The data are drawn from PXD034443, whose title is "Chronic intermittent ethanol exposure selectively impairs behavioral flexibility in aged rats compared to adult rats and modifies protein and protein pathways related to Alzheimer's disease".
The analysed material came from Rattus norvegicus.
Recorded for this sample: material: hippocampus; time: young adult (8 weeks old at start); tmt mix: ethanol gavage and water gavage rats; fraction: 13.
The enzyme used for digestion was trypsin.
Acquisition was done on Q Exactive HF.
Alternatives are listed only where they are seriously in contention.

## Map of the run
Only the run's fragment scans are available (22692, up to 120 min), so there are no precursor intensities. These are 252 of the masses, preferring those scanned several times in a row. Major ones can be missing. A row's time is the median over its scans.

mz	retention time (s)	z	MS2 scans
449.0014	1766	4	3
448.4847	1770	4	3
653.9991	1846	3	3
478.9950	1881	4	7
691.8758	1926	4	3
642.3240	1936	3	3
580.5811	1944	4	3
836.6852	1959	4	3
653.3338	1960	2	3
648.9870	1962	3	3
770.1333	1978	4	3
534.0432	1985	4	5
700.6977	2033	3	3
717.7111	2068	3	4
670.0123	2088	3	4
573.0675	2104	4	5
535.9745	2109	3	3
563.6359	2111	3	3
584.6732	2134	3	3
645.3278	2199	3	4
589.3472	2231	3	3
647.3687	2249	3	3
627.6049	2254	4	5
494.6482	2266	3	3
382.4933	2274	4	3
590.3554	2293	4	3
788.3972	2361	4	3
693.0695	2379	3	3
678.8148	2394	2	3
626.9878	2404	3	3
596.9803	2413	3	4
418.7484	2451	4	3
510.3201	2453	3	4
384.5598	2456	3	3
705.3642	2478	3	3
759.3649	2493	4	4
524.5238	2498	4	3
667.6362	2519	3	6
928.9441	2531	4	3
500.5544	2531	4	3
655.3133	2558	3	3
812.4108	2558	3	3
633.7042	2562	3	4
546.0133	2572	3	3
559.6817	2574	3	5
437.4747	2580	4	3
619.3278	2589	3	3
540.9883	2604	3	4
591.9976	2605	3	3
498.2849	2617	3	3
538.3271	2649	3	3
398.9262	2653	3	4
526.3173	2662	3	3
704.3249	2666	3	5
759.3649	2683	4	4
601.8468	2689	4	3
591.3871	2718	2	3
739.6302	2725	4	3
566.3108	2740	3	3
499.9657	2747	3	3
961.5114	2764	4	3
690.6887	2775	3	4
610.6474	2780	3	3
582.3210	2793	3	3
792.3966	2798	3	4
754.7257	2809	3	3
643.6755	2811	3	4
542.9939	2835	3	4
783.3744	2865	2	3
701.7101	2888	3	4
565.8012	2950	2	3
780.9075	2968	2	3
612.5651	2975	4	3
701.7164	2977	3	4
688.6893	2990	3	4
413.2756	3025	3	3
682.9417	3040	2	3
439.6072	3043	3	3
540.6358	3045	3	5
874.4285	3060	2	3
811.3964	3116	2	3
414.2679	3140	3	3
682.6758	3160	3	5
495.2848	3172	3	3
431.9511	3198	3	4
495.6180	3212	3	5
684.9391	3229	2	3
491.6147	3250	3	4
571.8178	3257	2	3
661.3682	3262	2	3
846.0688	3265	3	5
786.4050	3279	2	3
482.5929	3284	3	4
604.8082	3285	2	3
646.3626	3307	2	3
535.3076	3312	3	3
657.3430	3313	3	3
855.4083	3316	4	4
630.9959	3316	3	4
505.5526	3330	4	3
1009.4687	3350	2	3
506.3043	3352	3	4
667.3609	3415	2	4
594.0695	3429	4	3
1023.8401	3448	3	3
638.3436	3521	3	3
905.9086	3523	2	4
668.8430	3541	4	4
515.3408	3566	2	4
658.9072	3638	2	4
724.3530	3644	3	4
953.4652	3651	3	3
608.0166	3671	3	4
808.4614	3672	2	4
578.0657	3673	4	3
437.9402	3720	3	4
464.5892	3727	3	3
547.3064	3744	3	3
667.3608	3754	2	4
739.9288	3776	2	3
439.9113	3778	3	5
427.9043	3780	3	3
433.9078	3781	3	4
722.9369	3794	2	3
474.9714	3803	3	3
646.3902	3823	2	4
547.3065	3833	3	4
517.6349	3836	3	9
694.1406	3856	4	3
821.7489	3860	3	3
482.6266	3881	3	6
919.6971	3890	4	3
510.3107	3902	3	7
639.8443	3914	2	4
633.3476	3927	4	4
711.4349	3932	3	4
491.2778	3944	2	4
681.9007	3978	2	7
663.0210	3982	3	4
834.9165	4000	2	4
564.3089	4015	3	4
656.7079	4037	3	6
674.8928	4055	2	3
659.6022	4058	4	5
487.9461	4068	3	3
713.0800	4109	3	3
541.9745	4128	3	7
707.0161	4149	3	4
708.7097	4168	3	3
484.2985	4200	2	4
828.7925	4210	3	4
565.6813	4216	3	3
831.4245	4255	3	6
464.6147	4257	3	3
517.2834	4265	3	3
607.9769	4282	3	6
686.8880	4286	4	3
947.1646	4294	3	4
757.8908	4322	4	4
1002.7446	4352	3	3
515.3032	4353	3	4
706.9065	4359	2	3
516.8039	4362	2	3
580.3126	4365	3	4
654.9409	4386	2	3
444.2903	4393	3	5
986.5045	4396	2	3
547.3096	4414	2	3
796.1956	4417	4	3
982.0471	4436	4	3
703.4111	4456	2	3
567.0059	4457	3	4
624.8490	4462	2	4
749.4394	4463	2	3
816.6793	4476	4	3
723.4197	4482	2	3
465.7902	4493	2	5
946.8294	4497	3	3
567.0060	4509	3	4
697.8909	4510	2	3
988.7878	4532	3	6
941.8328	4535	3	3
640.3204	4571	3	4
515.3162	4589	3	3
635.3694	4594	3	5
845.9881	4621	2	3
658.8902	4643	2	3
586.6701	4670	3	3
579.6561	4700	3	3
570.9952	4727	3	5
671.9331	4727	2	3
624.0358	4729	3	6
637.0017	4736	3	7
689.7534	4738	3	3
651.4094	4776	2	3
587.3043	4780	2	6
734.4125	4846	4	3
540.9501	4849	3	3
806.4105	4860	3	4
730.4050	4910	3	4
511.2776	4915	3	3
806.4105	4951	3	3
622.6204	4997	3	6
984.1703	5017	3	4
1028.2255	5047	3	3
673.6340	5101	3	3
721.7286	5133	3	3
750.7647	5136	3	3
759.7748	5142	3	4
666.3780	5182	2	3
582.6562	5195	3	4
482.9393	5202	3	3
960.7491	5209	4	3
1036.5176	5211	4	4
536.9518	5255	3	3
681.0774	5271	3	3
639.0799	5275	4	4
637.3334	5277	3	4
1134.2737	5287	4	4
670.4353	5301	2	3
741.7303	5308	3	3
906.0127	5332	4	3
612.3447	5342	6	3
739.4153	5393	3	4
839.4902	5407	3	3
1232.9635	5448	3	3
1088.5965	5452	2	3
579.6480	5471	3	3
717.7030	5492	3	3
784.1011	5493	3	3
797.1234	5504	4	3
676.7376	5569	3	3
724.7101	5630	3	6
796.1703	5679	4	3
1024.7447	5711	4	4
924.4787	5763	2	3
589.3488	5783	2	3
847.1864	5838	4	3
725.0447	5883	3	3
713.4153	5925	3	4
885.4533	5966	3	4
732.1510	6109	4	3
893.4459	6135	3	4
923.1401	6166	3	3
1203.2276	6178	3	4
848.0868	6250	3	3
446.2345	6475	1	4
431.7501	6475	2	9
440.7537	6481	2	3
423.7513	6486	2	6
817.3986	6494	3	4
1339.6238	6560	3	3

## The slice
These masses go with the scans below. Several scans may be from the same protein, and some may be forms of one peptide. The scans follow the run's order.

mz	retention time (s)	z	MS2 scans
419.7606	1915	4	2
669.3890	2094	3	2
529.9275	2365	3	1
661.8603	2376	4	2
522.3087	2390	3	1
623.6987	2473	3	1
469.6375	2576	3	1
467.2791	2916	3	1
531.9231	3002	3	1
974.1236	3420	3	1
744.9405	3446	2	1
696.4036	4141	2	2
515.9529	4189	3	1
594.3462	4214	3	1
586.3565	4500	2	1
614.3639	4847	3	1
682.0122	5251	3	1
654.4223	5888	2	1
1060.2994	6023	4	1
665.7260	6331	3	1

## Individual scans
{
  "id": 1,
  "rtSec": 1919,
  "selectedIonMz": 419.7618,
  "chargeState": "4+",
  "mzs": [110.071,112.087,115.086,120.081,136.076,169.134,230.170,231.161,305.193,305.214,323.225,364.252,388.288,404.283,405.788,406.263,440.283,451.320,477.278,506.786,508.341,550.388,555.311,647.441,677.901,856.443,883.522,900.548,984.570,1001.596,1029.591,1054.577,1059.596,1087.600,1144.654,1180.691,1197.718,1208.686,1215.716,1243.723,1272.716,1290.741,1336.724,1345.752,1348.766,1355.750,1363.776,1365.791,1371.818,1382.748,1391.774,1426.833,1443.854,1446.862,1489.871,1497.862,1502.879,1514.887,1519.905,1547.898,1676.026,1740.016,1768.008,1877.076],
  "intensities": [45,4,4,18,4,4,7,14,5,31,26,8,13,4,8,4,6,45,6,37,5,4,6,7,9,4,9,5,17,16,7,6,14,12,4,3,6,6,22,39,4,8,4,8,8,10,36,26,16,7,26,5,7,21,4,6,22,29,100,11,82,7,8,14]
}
Best match: (tmtpro)-RPWREPVK(tmtpro) (0.99)
Labelled peaks:
imm R-NH3	112.087
b1^2+	231.161
cleaved tag	305.214
y1	451.320
b5-NH3^2+	506.786
y2	550.388
b6-NH3^2+	555.311
y3	647.441
b4-NH3	883.522
b4	900.548
a5	1001.596
b5	1029.591
b7-NH3	1208.686
y7	1215.716
parent	1676.026

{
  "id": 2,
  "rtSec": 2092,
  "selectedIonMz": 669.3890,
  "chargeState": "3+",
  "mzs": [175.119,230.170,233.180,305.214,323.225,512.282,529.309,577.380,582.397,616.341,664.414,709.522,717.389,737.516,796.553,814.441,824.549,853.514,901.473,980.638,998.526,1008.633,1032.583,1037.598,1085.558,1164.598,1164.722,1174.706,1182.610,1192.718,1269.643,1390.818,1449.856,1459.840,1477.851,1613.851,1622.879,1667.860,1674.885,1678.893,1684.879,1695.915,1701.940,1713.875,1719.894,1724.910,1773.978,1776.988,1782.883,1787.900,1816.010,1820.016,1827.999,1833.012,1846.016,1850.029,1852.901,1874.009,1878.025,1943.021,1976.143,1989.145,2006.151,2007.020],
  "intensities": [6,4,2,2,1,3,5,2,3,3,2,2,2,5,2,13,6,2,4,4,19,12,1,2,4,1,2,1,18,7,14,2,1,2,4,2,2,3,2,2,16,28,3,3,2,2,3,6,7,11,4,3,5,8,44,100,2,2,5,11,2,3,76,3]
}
Best match: (tmtpro)-K(tmtpro)SPSPSPTSPGSLR (0.99)
Labelled peaks:
y1	175.119
cleaved tag	305.214
y5-NH3	512.282
y5	529.309
y6	616.341
a1	709.522
y7	717.389
b1	737.516
a2	796.553
y8	814.441
b2	824.549
y9	901.473
a4	980.638
y10	998.526
b4	1008.633
y11	1085.558
y12-H2O	1164.598
a6	1164.722
b6-H2O	1174.706
y12	1182.610
b6	1192.718
y13	1269.643
b8	1390.818
a9	1449.856
b9-H2O	1459.840
b9	1477.851
b12-NH3	1701.940
parent	2006.151

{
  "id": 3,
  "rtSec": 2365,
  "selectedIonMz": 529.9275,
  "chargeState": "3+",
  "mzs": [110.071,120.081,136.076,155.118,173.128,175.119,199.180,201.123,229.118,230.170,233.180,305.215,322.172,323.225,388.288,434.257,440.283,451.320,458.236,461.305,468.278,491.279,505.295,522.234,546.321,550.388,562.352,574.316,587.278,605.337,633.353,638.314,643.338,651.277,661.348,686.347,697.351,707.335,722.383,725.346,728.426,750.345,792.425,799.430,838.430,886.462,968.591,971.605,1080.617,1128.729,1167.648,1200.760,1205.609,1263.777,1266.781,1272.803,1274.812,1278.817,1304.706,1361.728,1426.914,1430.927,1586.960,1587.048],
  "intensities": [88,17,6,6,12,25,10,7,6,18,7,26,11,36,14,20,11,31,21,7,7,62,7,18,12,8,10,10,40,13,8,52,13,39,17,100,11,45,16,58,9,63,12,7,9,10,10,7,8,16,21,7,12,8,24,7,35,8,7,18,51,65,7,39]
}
Best match: (tmtpro)-EGM(ox)SIVEAM(ox)ER (0.99)
Labelled peaks:
y1	175.119
cleaved tag	305.215
b1	434.257
y4-CH4SO	458.236
b2	491.279
y4	522.234
b3-CH4SO	574.316
y5-CH4SO	587.278
b3	638.314
y5	651.277
b4-CH4SO	661.348
y6-CH4SO	686.347
a4	697.351
b4-H2O	707.335
b4	725.346
y6	750.345
y7-CH4SO	799.430
b5	838.430
y8-CH4SO	886.462

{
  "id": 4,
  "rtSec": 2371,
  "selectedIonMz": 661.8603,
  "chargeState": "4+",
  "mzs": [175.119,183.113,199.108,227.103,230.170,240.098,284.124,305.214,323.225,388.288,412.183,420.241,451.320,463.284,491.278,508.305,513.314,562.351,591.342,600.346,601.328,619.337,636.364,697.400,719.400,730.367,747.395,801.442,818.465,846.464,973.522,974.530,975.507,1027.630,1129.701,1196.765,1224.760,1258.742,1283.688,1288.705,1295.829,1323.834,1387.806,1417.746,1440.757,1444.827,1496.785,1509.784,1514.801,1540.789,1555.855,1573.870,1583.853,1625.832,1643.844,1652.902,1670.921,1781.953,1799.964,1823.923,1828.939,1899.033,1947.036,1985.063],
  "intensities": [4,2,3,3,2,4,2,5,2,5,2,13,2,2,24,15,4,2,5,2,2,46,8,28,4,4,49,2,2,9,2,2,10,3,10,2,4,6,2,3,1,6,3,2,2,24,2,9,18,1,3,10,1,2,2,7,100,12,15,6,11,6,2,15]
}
Best match: (tmtpro)-DAQQVEPEGQEK(tmtpro)PSPAAVR (0.99)
Labelled peaks:
y1	175.119
int. EP-CO	199.108
int. EP	227.103
int. PEG	284.124
cleaved tag	305.214
int. PEGQ	412.183
b1	420.241
a2	463.284
b2	491.278
y5	513.314
int. EK(tmtpro)	562.351
a3	591.342
y6	600.346
b3-H2O	601.328
b3	619.337
y7	697.400
a4	719.400
b4-NH3	730.367
b4	747.395
a5	818.465
b5	846.464
int. PEGQEK(tmtpro)	973.522
b6	975.507
y8	1129.701
y9	1258.742
y13-NH3	1652.902

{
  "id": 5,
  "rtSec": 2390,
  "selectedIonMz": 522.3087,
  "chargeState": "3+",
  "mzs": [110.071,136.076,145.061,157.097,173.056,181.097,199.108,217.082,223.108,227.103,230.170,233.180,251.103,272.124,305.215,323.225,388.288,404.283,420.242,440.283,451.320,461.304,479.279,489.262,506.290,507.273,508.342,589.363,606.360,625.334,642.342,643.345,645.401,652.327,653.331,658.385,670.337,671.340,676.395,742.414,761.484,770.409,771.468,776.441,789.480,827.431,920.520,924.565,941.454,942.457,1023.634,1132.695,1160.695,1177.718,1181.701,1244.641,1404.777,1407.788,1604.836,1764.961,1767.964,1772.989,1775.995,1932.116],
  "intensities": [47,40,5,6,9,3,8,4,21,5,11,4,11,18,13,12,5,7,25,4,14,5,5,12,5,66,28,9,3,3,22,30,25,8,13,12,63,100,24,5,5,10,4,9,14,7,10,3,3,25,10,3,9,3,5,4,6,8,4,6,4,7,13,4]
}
Best match: (tmtpro)-VGQSIMHGK(tmtpro) (0.99)
Labelled peaks:
imm H	110.071
cleaved tag	305.215
b1	404.283
y1	451.320
b2	461.304
y2	508.342
b3	589.363
y3	645.401
b4-H2O	658.385
b4	676.395
a5	761.484
b5-H2O	771.468
y4	776.441
b5	789.480
b6	920.520

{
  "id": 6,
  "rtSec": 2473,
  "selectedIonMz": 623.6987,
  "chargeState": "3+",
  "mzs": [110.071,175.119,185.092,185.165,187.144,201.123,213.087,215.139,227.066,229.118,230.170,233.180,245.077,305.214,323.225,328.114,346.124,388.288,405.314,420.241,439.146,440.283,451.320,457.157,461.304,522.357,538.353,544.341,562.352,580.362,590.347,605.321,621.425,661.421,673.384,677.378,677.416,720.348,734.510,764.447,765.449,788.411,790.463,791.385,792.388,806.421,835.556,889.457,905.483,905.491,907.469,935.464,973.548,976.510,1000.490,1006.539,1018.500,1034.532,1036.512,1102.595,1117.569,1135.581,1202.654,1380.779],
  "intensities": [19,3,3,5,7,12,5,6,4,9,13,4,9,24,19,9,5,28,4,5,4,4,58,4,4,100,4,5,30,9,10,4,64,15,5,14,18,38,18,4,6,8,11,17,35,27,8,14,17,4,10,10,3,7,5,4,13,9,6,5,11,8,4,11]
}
Best match: VEK(tmtpro)EDETLVAK(tmtpro) (0.99)
Labelled peaks:
a2	201.123
b2	229.118
cleaved tag	305.214
int. DET-H2O	328.114
int. DET	346.124
y1	451.320
y2	522.357
y3	621.425
b3	661.421
int. K(tmtpro)ED	677.378
y4	734.510
b4	790.463
int. EK(tmtpro)ED	806.421
y5	835.556
b5	905.491
a6	1006.539
b6	1034.532
b7-H2O	1117.569
b7	1135.581

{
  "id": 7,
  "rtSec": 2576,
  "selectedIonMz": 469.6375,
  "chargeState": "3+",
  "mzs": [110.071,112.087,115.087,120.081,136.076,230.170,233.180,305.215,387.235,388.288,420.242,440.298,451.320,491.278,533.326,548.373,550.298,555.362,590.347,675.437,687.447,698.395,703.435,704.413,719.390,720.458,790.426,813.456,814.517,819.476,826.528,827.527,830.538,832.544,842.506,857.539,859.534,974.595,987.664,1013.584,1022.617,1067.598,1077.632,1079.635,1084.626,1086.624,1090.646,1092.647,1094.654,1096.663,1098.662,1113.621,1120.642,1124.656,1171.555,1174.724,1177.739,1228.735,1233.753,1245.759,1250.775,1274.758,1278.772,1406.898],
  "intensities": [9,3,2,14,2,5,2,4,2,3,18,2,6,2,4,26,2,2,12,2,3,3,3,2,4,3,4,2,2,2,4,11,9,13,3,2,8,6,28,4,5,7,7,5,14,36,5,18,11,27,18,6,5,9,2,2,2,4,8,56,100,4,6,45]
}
Best match: (tmtpro)-DLGLRPK(tmtpro) (0.99)
Labelled peaks:
imm R-NH3	112.087
cleaved tag	305.215
b1	420.242
y1	451.320
b2	533.326
y2	548.373
b3	590.347
a4	675.437
y3-NH3	687.447
b4	703.435
b5-NH3	842.506
b5	859.534
y6	987.664
parent	1406.898

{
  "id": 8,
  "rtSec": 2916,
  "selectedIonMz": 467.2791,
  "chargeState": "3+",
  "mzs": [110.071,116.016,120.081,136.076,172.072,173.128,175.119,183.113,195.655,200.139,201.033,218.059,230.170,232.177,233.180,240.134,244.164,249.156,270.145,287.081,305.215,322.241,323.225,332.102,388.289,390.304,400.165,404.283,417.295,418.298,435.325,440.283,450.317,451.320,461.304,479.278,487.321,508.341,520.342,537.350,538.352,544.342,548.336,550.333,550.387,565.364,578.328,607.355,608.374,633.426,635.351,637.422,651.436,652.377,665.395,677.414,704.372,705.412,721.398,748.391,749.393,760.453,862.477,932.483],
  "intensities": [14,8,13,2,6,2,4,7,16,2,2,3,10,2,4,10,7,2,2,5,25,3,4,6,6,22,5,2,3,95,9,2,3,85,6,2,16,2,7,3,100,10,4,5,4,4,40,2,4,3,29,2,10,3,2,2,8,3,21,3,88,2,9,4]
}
Best match: (tmtpro)-IC(cam)GNLSK(tmtpro) (0.99)
Labelled peaks:
int. GN	172.072
int. C(cam)G	218.059
cleaved tag	305.215
int. C(cam)GN	332.102
a1	390.304
b1	418.298
y1	451.320
y2-H2O	520.342
y2	538.352
a2	550.333
b2	578.328
a3	607.355
y3-H2O	633.426
b3	635.351
y3	651.436
a4	721.398
b4	749.393
b5	862.477
b6-NH3	932.483

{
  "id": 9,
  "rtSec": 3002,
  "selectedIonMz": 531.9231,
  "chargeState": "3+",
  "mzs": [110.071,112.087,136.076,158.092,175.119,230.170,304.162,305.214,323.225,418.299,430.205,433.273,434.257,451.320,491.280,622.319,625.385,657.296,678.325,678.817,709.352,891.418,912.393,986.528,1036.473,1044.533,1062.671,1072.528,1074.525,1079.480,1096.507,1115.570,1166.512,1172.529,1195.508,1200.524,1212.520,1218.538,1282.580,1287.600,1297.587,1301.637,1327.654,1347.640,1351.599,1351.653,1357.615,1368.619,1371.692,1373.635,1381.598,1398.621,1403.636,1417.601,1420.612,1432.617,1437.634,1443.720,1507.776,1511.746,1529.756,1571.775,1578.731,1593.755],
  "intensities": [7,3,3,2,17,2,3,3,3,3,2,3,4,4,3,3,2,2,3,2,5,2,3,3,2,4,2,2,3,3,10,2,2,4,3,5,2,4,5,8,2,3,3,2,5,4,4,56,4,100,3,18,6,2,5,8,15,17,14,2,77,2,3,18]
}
Best match: (tmtpro)-EGMSIVEAM(ox)ER with a sodium ion in place of a proton (+21.982 Da); the site is not settled (0.40)
Labelled peaks:
imm R-NH3	112.087
y1-NH3	158.092
y1	175.119
y2	304.162
cleaved tag	305.214
b1	434.257
b2	491.280
b3	622.319
b4	709.352
a7	1044.533
b7	1072.528
y10-CH4SO	1096.507
parent	1593.755

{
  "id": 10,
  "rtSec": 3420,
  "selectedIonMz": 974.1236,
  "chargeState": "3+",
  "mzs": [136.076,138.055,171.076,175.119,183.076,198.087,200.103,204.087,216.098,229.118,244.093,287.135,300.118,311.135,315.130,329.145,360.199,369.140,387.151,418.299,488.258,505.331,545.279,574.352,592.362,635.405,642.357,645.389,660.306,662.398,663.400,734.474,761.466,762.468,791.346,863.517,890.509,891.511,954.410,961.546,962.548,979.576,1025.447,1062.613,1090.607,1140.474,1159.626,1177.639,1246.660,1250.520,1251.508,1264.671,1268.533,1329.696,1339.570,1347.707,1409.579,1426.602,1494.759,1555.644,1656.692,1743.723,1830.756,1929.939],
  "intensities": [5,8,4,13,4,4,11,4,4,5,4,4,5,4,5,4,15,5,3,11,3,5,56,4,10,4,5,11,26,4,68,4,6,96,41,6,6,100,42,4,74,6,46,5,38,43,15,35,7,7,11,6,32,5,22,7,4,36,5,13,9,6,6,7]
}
Best match: (tmtpro)-LSSAVEAQSSTESAQDAYMDGQGQR (0.99)
Labelled peaks:
imm Y	136.076
y1	175.119
int. QS-H2O	198.087
int. AQ	200.103
int. QS	216.098
int. VE	229.118
int. QD	244.093
int. AQS	287.135
int. EAQ-H2O	311.135
int. AQD	315.130
int. EAQ	329.145
y3	360.199
b1	418.299
y4	488.258
b2	505.331
y5	545.279
b3-H2O	574.352
b3	592.362
a4	635.405
b4-H2O	645.389
y6	660.306
b4	663.400
a5	734.474
b5	762.468
y7	791.346
a6	863.517
b6	891.511
y8	954.410
b7	962.548
y9	1025.447
a8	1062.613
b8	1090.607
y10	1140.474
b9-H2O	1159.626
b9	1177.639
b10-H2O	1246.660
y11-H2O	1250.520
y11-NH3	1251.508
b10	1264.671
y11	1268.533
y12	1339.570
b11-H2O	1347.707
y13-NH3	1409.579
y13	1426.602
b12	1494.759
y14	1555.644
y15	1656.692
y16	1743.723
y17	1830.756

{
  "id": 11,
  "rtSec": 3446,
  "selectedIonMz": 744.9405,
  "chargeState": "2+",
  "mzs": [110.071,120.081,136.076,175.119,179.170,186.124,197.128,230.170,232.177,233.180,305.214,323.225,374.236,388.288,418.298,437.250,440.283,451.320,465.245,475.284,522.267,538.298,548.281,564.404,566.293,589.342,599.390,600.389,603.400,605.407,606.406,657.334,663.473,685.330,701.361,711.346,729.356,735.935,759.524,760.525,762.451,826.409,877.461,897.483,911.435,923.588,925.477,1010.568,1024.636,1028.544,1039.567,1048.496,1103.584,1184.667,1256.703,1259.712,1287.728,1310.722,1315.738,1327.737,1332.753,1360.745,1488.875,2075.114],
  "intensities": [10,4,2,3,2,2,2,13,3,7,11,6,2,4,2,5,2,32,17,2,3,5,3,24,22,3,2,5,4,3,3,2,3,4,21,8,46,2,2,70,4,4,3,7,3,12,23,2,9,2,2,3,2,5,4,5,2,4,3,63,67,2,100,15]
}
Best match: (tmtpro)-C(cam)TYPVLK(tmtpro) (0.99)
Labelled peaks:
imm Y	136.076
int. PV	197.128
cleaved tag	305.214
a1	437.250
y1	451.320
b1	465.245
a2	538.298
b2-H2O	548.281
y2	564.404
b2	566.293
y3	663.473
a3	701.361
b3-H2O	711.346
b3	729.356
parent-H2O^2+	735.935
y4	760.525
b4	826.409
a5	897.483
y5	923.588
b5	925.477
y6	1024.636
parent	1488.875

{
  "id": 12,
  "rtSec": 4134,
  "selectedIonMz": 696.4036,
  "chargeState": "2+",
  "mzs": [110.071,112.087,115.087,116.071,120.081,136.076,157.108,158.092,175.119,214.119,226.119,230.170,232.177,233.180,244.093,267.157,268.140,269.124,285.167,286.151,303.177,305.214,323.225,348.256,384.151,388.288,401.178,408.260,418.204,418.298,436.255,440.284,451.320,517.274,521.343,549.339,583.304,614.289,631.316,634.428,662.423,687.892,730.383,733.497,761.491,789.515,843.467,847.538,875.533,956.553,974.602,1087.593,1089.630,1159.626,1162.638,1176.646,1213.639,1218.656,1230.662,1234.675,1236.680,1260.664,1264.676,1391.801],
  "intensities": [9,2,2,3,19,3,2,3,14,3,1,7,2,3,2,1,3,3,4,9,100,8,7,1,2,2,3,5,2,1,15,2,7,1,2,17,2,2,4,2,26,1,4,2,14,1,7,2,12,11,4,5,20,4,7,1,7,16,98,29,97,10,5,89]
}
Best match: (tmtpro)-MLLVNVDQR (0.99)
Labelled peaks:
imm R-NH3	112.087
y1-H2O	157.108
y1-NH3	158.092
y1	175.119
y2-H2O	285.167
y2-NH3	286.151
y2	303.177
cleaved tag	305.214
y3-NH3	401.178
a1	408.260
y3	418.204
b1	436.255
int. LLVN	440.284
y4	517.274
a2	521.343
b2	549.339
y5-NH3	614.289
y5	631.316
a3	634.428
b3	662.423
parent-NH3^2+	687.892
y6	730.383
a4	733.497
b4	761.491
y7	843.467
a5	847.538
b5	875.533
y8	956.553
b6	974.602
b7	1089.630
parent	1391.801

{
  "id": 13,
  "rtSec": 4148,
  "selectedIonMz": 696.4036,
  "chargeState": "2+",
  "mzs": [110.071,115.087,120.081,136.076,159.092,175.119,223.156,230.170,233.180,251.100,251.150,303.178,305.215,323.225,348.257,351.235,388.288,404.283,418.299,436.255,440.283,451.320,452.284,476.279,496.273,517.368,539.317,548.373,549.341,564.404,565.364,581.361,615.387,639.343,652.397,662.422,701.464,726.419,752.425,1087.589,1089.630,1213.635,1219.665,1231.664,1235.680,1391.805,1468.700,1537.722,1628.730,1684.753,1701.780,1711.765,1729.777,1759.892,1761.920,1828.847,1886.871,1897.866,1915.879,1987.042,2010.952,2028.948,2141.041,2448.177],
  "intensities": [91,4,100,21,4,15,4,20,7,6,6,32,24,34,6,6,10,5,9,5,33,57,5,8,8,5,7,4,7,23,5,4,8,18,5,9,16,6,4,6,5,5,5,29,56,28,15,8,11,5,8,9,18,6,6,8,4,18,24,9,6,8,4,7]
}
Same precursor as scan 12 and at about the same time. Shared peaks include that scan's b1, b2, b3, b7, y1 and y2.
Best match: (tmtpro)-MLLVNVDQR (0.55)
Labelled peaks:
y1	175.119
y2	303.178
cleaved tag	305.215
b1	436.255
b2	549.341
b3	662.422
b7	1089.630
parent	1391.805

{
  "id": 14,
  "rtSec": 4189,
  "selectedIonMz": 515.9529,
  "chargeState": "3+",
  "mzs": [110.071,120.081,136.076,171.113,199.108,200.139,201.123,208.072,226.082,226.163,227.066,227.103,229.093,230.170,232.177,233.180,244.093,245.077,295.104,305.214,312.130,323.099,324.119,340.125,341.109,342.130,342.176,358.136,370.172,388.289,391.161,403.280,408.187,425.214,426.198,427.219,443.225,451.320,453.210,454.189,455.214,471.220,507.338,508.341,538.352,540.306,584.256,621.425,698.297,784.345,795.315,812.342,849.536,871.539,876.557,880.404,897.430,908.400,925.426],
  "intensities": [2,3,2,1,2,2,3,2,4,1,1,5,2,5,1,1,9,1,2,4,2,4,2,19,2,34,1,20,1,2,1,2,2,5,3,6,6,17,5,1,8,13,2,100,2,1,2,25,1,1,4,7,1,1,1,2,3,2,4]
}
Best match: ENNLPEDILGK(tmtpro) (0.99)
Labelled peaks:
int. LG	171.113
int. PE-CO	199.108
b2-H2O	226.082
y1^2+	226.163
b2-NH3	227.066
int. PE	227.103
int. NN	229.093
b2	244.093
int. ED	245.077
cleaved tag	305.214
int. PED-H2O	324.119
b3-H2O	340.125
b3-NH3	341.109
int. PED	342.130
int. NNL	342.176
b3	358.136
a4	443.225
y1	451.320
b4-H2O	453.210
b4-NH3	454.189
int. LPED	455.214
b4	471.220
y2	508.341
y3	621.425
a7	784.345
b7-NH3	795.315
b7	812.342
y5	849.536
a8	897.430
b8-NH3	908.400
b8	925.426

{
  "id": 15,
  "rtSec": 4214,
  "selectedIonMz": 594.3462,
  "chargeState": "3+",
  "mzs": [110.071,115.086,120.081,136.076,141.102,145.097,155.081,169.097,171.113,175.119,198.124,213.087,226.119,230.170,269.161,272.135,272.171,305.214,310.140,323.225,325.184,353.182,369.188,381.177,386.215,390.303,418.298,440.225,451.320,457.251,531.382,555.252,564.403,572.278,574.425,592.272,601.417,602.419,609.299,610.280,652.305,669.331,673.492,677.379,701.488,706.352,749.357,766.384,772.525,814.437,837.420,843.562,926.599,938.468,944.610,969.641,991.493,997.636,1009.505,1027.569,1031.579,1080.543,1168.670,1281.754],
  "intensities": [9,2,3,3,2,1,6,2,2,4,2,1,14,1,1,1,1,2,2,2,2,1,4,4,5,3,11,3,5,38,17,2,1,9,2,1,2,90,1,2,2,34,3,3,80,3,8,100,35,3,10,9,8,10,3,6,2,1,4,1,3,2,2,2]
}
Best match: (tmtpro)-LLAVAATAPPDAPNR (0.99)
Labelled peaks:
int. AP-CO	141.102
int. AP	169.097
int. AV	171.113
y1	175.119
int. PD	213.087
y2-NH3	272.135
cleaved tag	305.214
int. PPD	310.140
y3-NH3	369.188
int. APPD	381.177
y3	386.215
a1	390.303
b1	418.298
y4-NH3	440.225
y4	457.251
b2	531.382
y5-NH3	555.252
y5	572.278
a3	574.425
int. PPDAPN	592.272
b3	602.419
y6-NH3	652.305
y6	669.331
a4	673.492
b4	701.488
y7-NH3	749.357
y7	766.384
b5	772.525
y8	837.420
b6	843.562
b7-H2O	926.599
y9	938.468
b7	944.610
y10-H2O	991.493
b8-H2O	997.636
y10	1009.505
y11	1080.543

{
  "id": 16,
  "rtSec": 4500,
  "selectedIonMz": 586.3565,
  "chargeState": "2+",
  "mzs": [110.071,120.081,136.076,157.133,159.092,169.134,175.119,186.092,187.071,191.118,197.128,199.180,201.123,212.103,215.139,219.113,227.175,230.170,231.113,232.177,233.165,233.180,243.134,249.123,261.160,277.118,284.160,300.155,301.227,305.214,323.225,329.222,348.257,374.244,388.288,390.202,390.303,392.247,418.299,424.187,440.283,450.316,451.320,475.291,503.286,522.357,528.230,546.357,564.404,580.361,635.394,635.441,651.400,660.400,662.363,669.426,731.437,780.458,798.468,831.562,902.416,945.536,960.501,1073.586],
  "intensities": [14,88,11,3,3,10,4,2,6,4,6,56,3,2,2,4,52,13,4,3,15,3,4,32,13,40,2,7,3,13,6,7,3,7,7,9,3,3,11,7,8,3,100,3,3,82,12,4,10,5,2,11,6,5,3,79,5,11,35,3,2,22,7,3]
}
Best match: ILFEFAK(tmtpro) (0.98)
Labelled peaks:
imm F	120.081
int. FA-CO	191.118
a2	199.180
int. FA	219.113
b2	227.175
int. LF-CO	233.165
int. FE-CO	249.123
int. LF	261.160
int. FE	277.118
cleaved tag	305.214
b3	374.244
int. LFE	390.202
int. FEF	424.187
y1	451.320
a4	475.291
b4	503.286
y2	522.357
y3	669.426
y4-H2O	780.458
y4	798.468
y5	945.536

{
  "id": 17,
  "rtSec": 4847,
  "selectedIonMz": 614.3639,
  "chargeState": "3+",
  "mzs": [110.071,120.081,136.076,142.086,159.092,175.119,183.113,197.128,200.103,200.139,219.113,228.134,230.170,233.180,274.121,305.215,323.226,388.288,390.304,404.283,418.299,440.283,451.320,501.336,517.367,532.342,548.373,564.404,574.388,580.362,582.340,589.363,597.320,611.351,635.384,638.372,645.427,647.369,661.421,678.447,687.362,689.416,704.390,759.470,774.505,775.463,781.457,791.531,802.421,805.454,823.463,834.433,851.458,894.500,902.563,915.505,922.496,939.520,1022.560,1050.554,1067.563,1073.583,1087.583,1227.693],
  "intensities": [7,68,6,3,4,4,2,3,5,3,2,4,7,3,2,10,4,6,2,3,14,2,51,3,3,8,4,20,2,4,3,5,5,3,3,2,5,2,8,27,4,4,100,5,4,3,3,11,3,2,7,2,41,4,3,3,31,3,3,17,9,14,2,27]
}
Best match: (tmtpro)-LNGDFAQLNLK(tmtpro) (0.99)
Labelled peaks:
imm F	120.081
int. AQ	200.103
int. LN-CO	200.139
int. FA	219.113
int. LN	228.134
cleaved tag	305.215
a1	390.304
b1	418.299
y1	451.320
b2	532.342
y2	564.404
b3	589.363
y3-NH3	661.421
y3	678.447
b4-NH3	687.362
b4	704.390
y4-NH3	774.505
y4	791.531
a5	823.463
b5-NH3	834.433
b5	851.458
a6	894.500
y5-NH3	902.563
b6	922.496
a7	1022.560
b7	1050.554

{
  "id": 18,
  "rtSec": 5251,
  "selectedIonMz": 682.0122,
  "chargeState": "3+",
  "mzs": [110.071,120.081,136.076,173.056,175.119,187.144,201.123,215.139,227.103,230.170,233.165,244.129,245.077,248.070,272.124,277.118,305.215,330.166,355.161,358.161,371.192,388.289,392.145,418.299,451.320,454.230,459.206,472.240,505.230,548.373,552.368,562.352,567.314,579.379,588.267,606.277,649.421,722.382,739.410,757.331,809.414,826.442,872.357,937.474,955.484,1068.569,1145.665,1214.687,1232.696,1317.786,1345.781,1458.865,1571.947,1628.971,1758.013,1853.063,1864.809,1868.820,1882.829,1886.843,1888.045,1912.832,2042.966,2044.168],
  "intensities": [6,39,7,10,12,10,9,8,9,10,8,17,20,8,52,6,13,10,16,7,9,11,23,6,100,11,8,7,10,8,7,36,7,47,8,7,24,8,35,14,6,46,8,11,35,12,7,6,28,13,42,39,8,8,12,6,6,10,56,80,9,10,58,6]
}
Best match: DGVVTIDEFIESC(cam)QK(tmtpro) (0.99)
Labelled peaks:
imm F	120.081
b2	173.056
int. TI-CO	187.144
int. VT	201.123
int. TI	215.139
a3	244.129
int. DE	245.077
int. SC(cam)	248.070
b3	272.124
int. EF	277.118
cleaved tag	305.215
int. TID	330.166
int. IDE	358.161
b4	371.192
int. DEF	392.145
y1	451.320
b5-H2O	454.230
int. TIDE	459.206
b5	472.240
int. IDEF	505.230
y2-NH3	562.352
b6-H2O	567.314
y2	579.379
y3-NH3	722.382
y3	739.410
y4-NH3	809.414
y4	826.442
y5-H2O	937.474
y5	955.484
y6	1068.569

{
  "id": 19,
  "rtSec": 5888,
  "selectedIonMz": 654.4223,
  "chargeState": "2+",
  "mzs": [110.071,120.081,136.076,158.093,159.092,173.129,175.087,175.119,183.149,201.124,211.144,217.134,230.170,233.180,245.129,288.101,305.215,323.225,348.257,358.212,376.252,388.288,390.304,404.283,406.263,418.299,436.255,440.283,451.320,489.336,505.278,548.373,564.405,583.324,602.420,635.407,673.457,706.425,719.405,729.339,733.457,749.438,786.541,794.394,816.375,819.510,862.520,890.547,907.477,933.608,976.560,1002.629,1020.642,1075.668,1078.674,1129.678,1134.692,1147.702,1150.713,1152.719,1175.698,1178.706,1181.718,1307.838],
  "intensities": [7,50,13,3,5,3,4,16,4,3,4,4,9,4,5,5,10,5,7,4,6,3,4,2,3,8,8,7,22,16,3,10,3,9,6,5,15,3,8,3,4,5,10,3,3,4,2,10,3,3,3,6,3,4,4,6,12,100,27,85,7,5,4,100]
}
Best match: (tmtpro)-LALALFSLR (0.99)
Labelled peaks:
imm F	120.081
y1-NH3	158.093
y1	175.119
cleaved tag	305.215
y3-NH3	358.212
a1	390.304
b1	418.299
b2	489.336
y4-NH3	505.278
b3	602.420
b4	673.457
y6	706.425
b5	786.541
y7	819.510
y8	890.547
b6	933.608
b7-H2O	1002.629
b7	1020.642
parent	1307.838

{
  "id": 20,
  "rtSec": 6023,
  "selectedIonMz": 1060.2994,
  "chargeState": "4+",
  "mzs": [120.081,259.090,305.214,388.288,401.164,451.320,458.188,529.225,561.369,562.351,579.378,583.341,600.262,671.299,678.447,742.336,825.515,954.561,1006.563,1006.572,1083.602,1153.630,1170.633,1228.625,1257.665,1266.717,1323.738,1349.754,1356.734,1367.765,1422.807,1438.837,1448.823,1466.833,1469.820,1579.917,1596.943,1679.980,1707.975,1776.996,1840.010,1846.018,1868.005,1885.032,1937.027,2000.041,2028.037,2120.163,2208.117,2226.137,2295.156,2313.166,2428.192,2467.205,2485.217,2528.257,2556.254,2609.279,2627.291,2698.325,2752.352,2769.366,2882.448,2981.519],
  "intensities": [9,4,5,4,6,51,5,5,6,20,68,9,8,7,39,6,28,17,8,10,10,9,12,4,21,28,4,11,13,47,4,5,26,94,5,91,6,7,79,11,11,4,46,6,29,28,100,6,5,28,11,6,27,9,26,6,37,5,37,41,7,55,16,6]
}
Best match: (tmtpro)-SRPVFDFLTVLQC(cam)C(cam)PTSDGAAAAIVSSEEFVQK(tmtpro) (0.99)
Labelled peaks:
imm F	120.081
int. EE	259.090
cleaved tag	305.214
int. PTSD	401.164
y1	451.320
int. PTSDG	458.188
int. PTSDGA	529.225
y2-H2O	561.369
y2-NH3	562.351
y2	579.378
y3	678.447
y4	825.515
y5	954.561
b6	1006.563
y6	1083.602
b7	1153.630
y7	1170.633
y8	1257.665
b8	1266.717
b9-H2O	1349.754
y9	1356.734
b9	1367.765
a10	1438.837
b10-H2O	1448.823
b10	1466.833
y10	1469.820
b11	1579.917
a12	1679.980
b12	1707.975
a13	1840.010
b13	1868.005
a14	2000.041
b14	2028.037
b16-H2O	2208.117
b16	2226.137
b17-H2O	2295.156
b17	2313.166
b18	2428.192
b19-H2O	2467.205
b19	2485.217
a20	2528.257
b20	2556.254
b21-H2O	2609.279
b21	2627.291
b22	2698.325
b23-NH3	2752.352
b23	2769.366
b24	2882.448
b25	2981.519

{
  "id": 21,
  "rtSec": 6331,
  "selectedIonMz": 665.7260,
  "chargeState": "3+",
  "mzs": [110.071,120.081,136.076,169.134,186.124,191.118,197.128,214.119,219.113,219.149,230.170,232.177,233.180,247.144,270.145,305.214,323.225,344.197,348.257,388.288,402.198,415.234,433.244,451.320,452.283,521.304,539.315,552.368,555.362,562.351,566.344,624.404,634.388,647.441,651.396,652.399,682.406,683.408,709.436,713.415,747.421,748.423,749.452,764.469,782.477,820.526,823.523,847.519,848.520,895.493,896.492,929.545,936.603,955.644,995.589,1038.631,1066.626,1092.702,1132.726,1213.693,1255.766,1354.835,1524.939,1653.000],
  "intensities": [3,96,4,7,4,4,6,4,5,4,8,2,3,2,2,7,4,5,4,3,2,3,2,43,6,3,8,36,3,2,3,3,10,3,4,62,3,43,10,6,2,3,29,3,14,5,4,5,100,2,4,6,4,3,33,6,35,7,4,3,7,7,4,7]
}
Best match: (tmtpro)-FSLPVFAFVMTK(tmtpro) (0.99)
Labelled peaks:
imm F	120.081
int. PV-CO	169.134
int. FA-CO	191.118
int. PV	197.128
int. FA	219.113
int. VF-CO	219.149
int. VF	247.144
cleaved tag	305.214
int. PVF	344.197
int. PVFA	415.234
y1	451.320
b1	452.283
b2-H2O	521.304
b2	539.315
y2	552.368
a3	624.404
b3-H2O	634.388
b3	652.399
y3	683.408
b4	749.452
y4-H2O	764.469
y4	782.477
a5	820.526
b5	848.520
y5	929.545
b6	995.589
a7	1038.631
b7	1066.626
b8	1213.693

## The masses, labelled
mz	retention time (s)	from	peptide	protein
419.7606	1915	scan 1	(tmtpro)-RPWREPVK(tmtpro)	Adcy9
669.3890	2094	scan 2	(tmtpro)-K(tmtpro)SPSPSPTSPGSLR	Dclk1
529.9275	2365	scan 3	(tmtpro)-EGM(ox)SIVEAM(ox)ER	Ppia
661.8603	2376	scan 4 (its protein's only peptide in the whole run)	(tmtpro)-DAQQVEPEGQEK(tmtpro)PSPAAVR	Prrc2c (rests on one peptide)
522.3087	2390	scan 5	(tmtpro)-VGQSIMHGK(tmtpro)	Adcy9
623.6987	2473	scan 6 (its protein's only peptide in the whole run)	VEK(tmtpro)EDETLVAK(tmtpro)	Selenoo (rests on one peptide)
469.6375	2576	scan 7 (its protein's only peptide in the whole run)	(tmtpro)-DLGLRPK(tmtpro)	Cpq (rests on one peptide)
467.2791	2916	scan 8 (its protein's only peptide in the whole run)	(tmtpro)-IC(cam)GNLSK(tmtpro)	Gc (rests on one peptide)
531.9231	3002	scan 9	(tmtpro)-EGMSIVEAM(ox)ER plus a sodium ion in place of a proton (+21.982 Da), site not determined (only a guess)	Ppia, if the peptide is right
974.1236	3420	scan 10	(tmtpro)-LSSAVEAQSSTESAQDAYMDGQGQR	a variant or close relative of Dlgap1
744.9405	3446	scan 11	(tmtpro)-C(cam)TYPVLK(tmtpro)	Kcnip4
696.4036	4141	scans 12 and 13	(tmtpro)-MLLVNVDQR	Dclk1
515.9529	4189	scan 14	ENNLPEDILGK(tmtpro)	Dlgap1
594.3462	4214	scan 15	(tmtpro)-LLAVAATAPPDAPNR	Vcl
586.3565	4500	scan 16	ILFEFAK(tmtpro)	Adcy9
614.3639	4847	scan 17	(tmtpro)-LNGDFAQLNLK(tmtpro)	Cdh2
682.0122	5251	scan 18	DGVVTIDEFIESC(cam)QK(tmtpro)	Kcnip4
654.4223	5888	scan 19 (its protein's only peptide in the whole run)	(tmtpro)-LALALFSLR	Dhrsx (rests on one peptide)
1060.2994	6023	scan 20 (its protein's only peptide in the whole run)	(tmtpro)-SRPVFDFLTVLQC(cam)C(cam)PTSDGAAAAIVSSEEFVQK(tmtpro)	Scp2 (rests on one peptide)
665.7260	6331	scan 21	(tmtpro)-FSLPVFAFVMTK(tmtpro)	Mettl13

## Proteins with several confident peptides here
- Scans 1, 5 and 16: 3 peptides of Adenylate cyclase type 9 (Adcy9, M0R5U4). These scans cover residues 313-321, 1157-1163 and 1330-1337 of its 1373 residues.
- Scans 2 and 12: 2 peptides of Serine/threonine-protein kinase DCLK1 (Dclk1, A0A8I5ZWQ8). These scans cover residues 329-342 and 643-651 of its 756 residues. Scan 13 may belong here too.
- Scans 10 and 14: 2 peptides of Disks large-associated protein 1 (Dlgap1, P97836) or of its close relatives.
- Scans 11 and 18: 2 peptides of Kv channel-interacting protein 4 (Kcnip4, Q99MG9). These scans cover residues 195-201 and 221-235 of its 250 residues.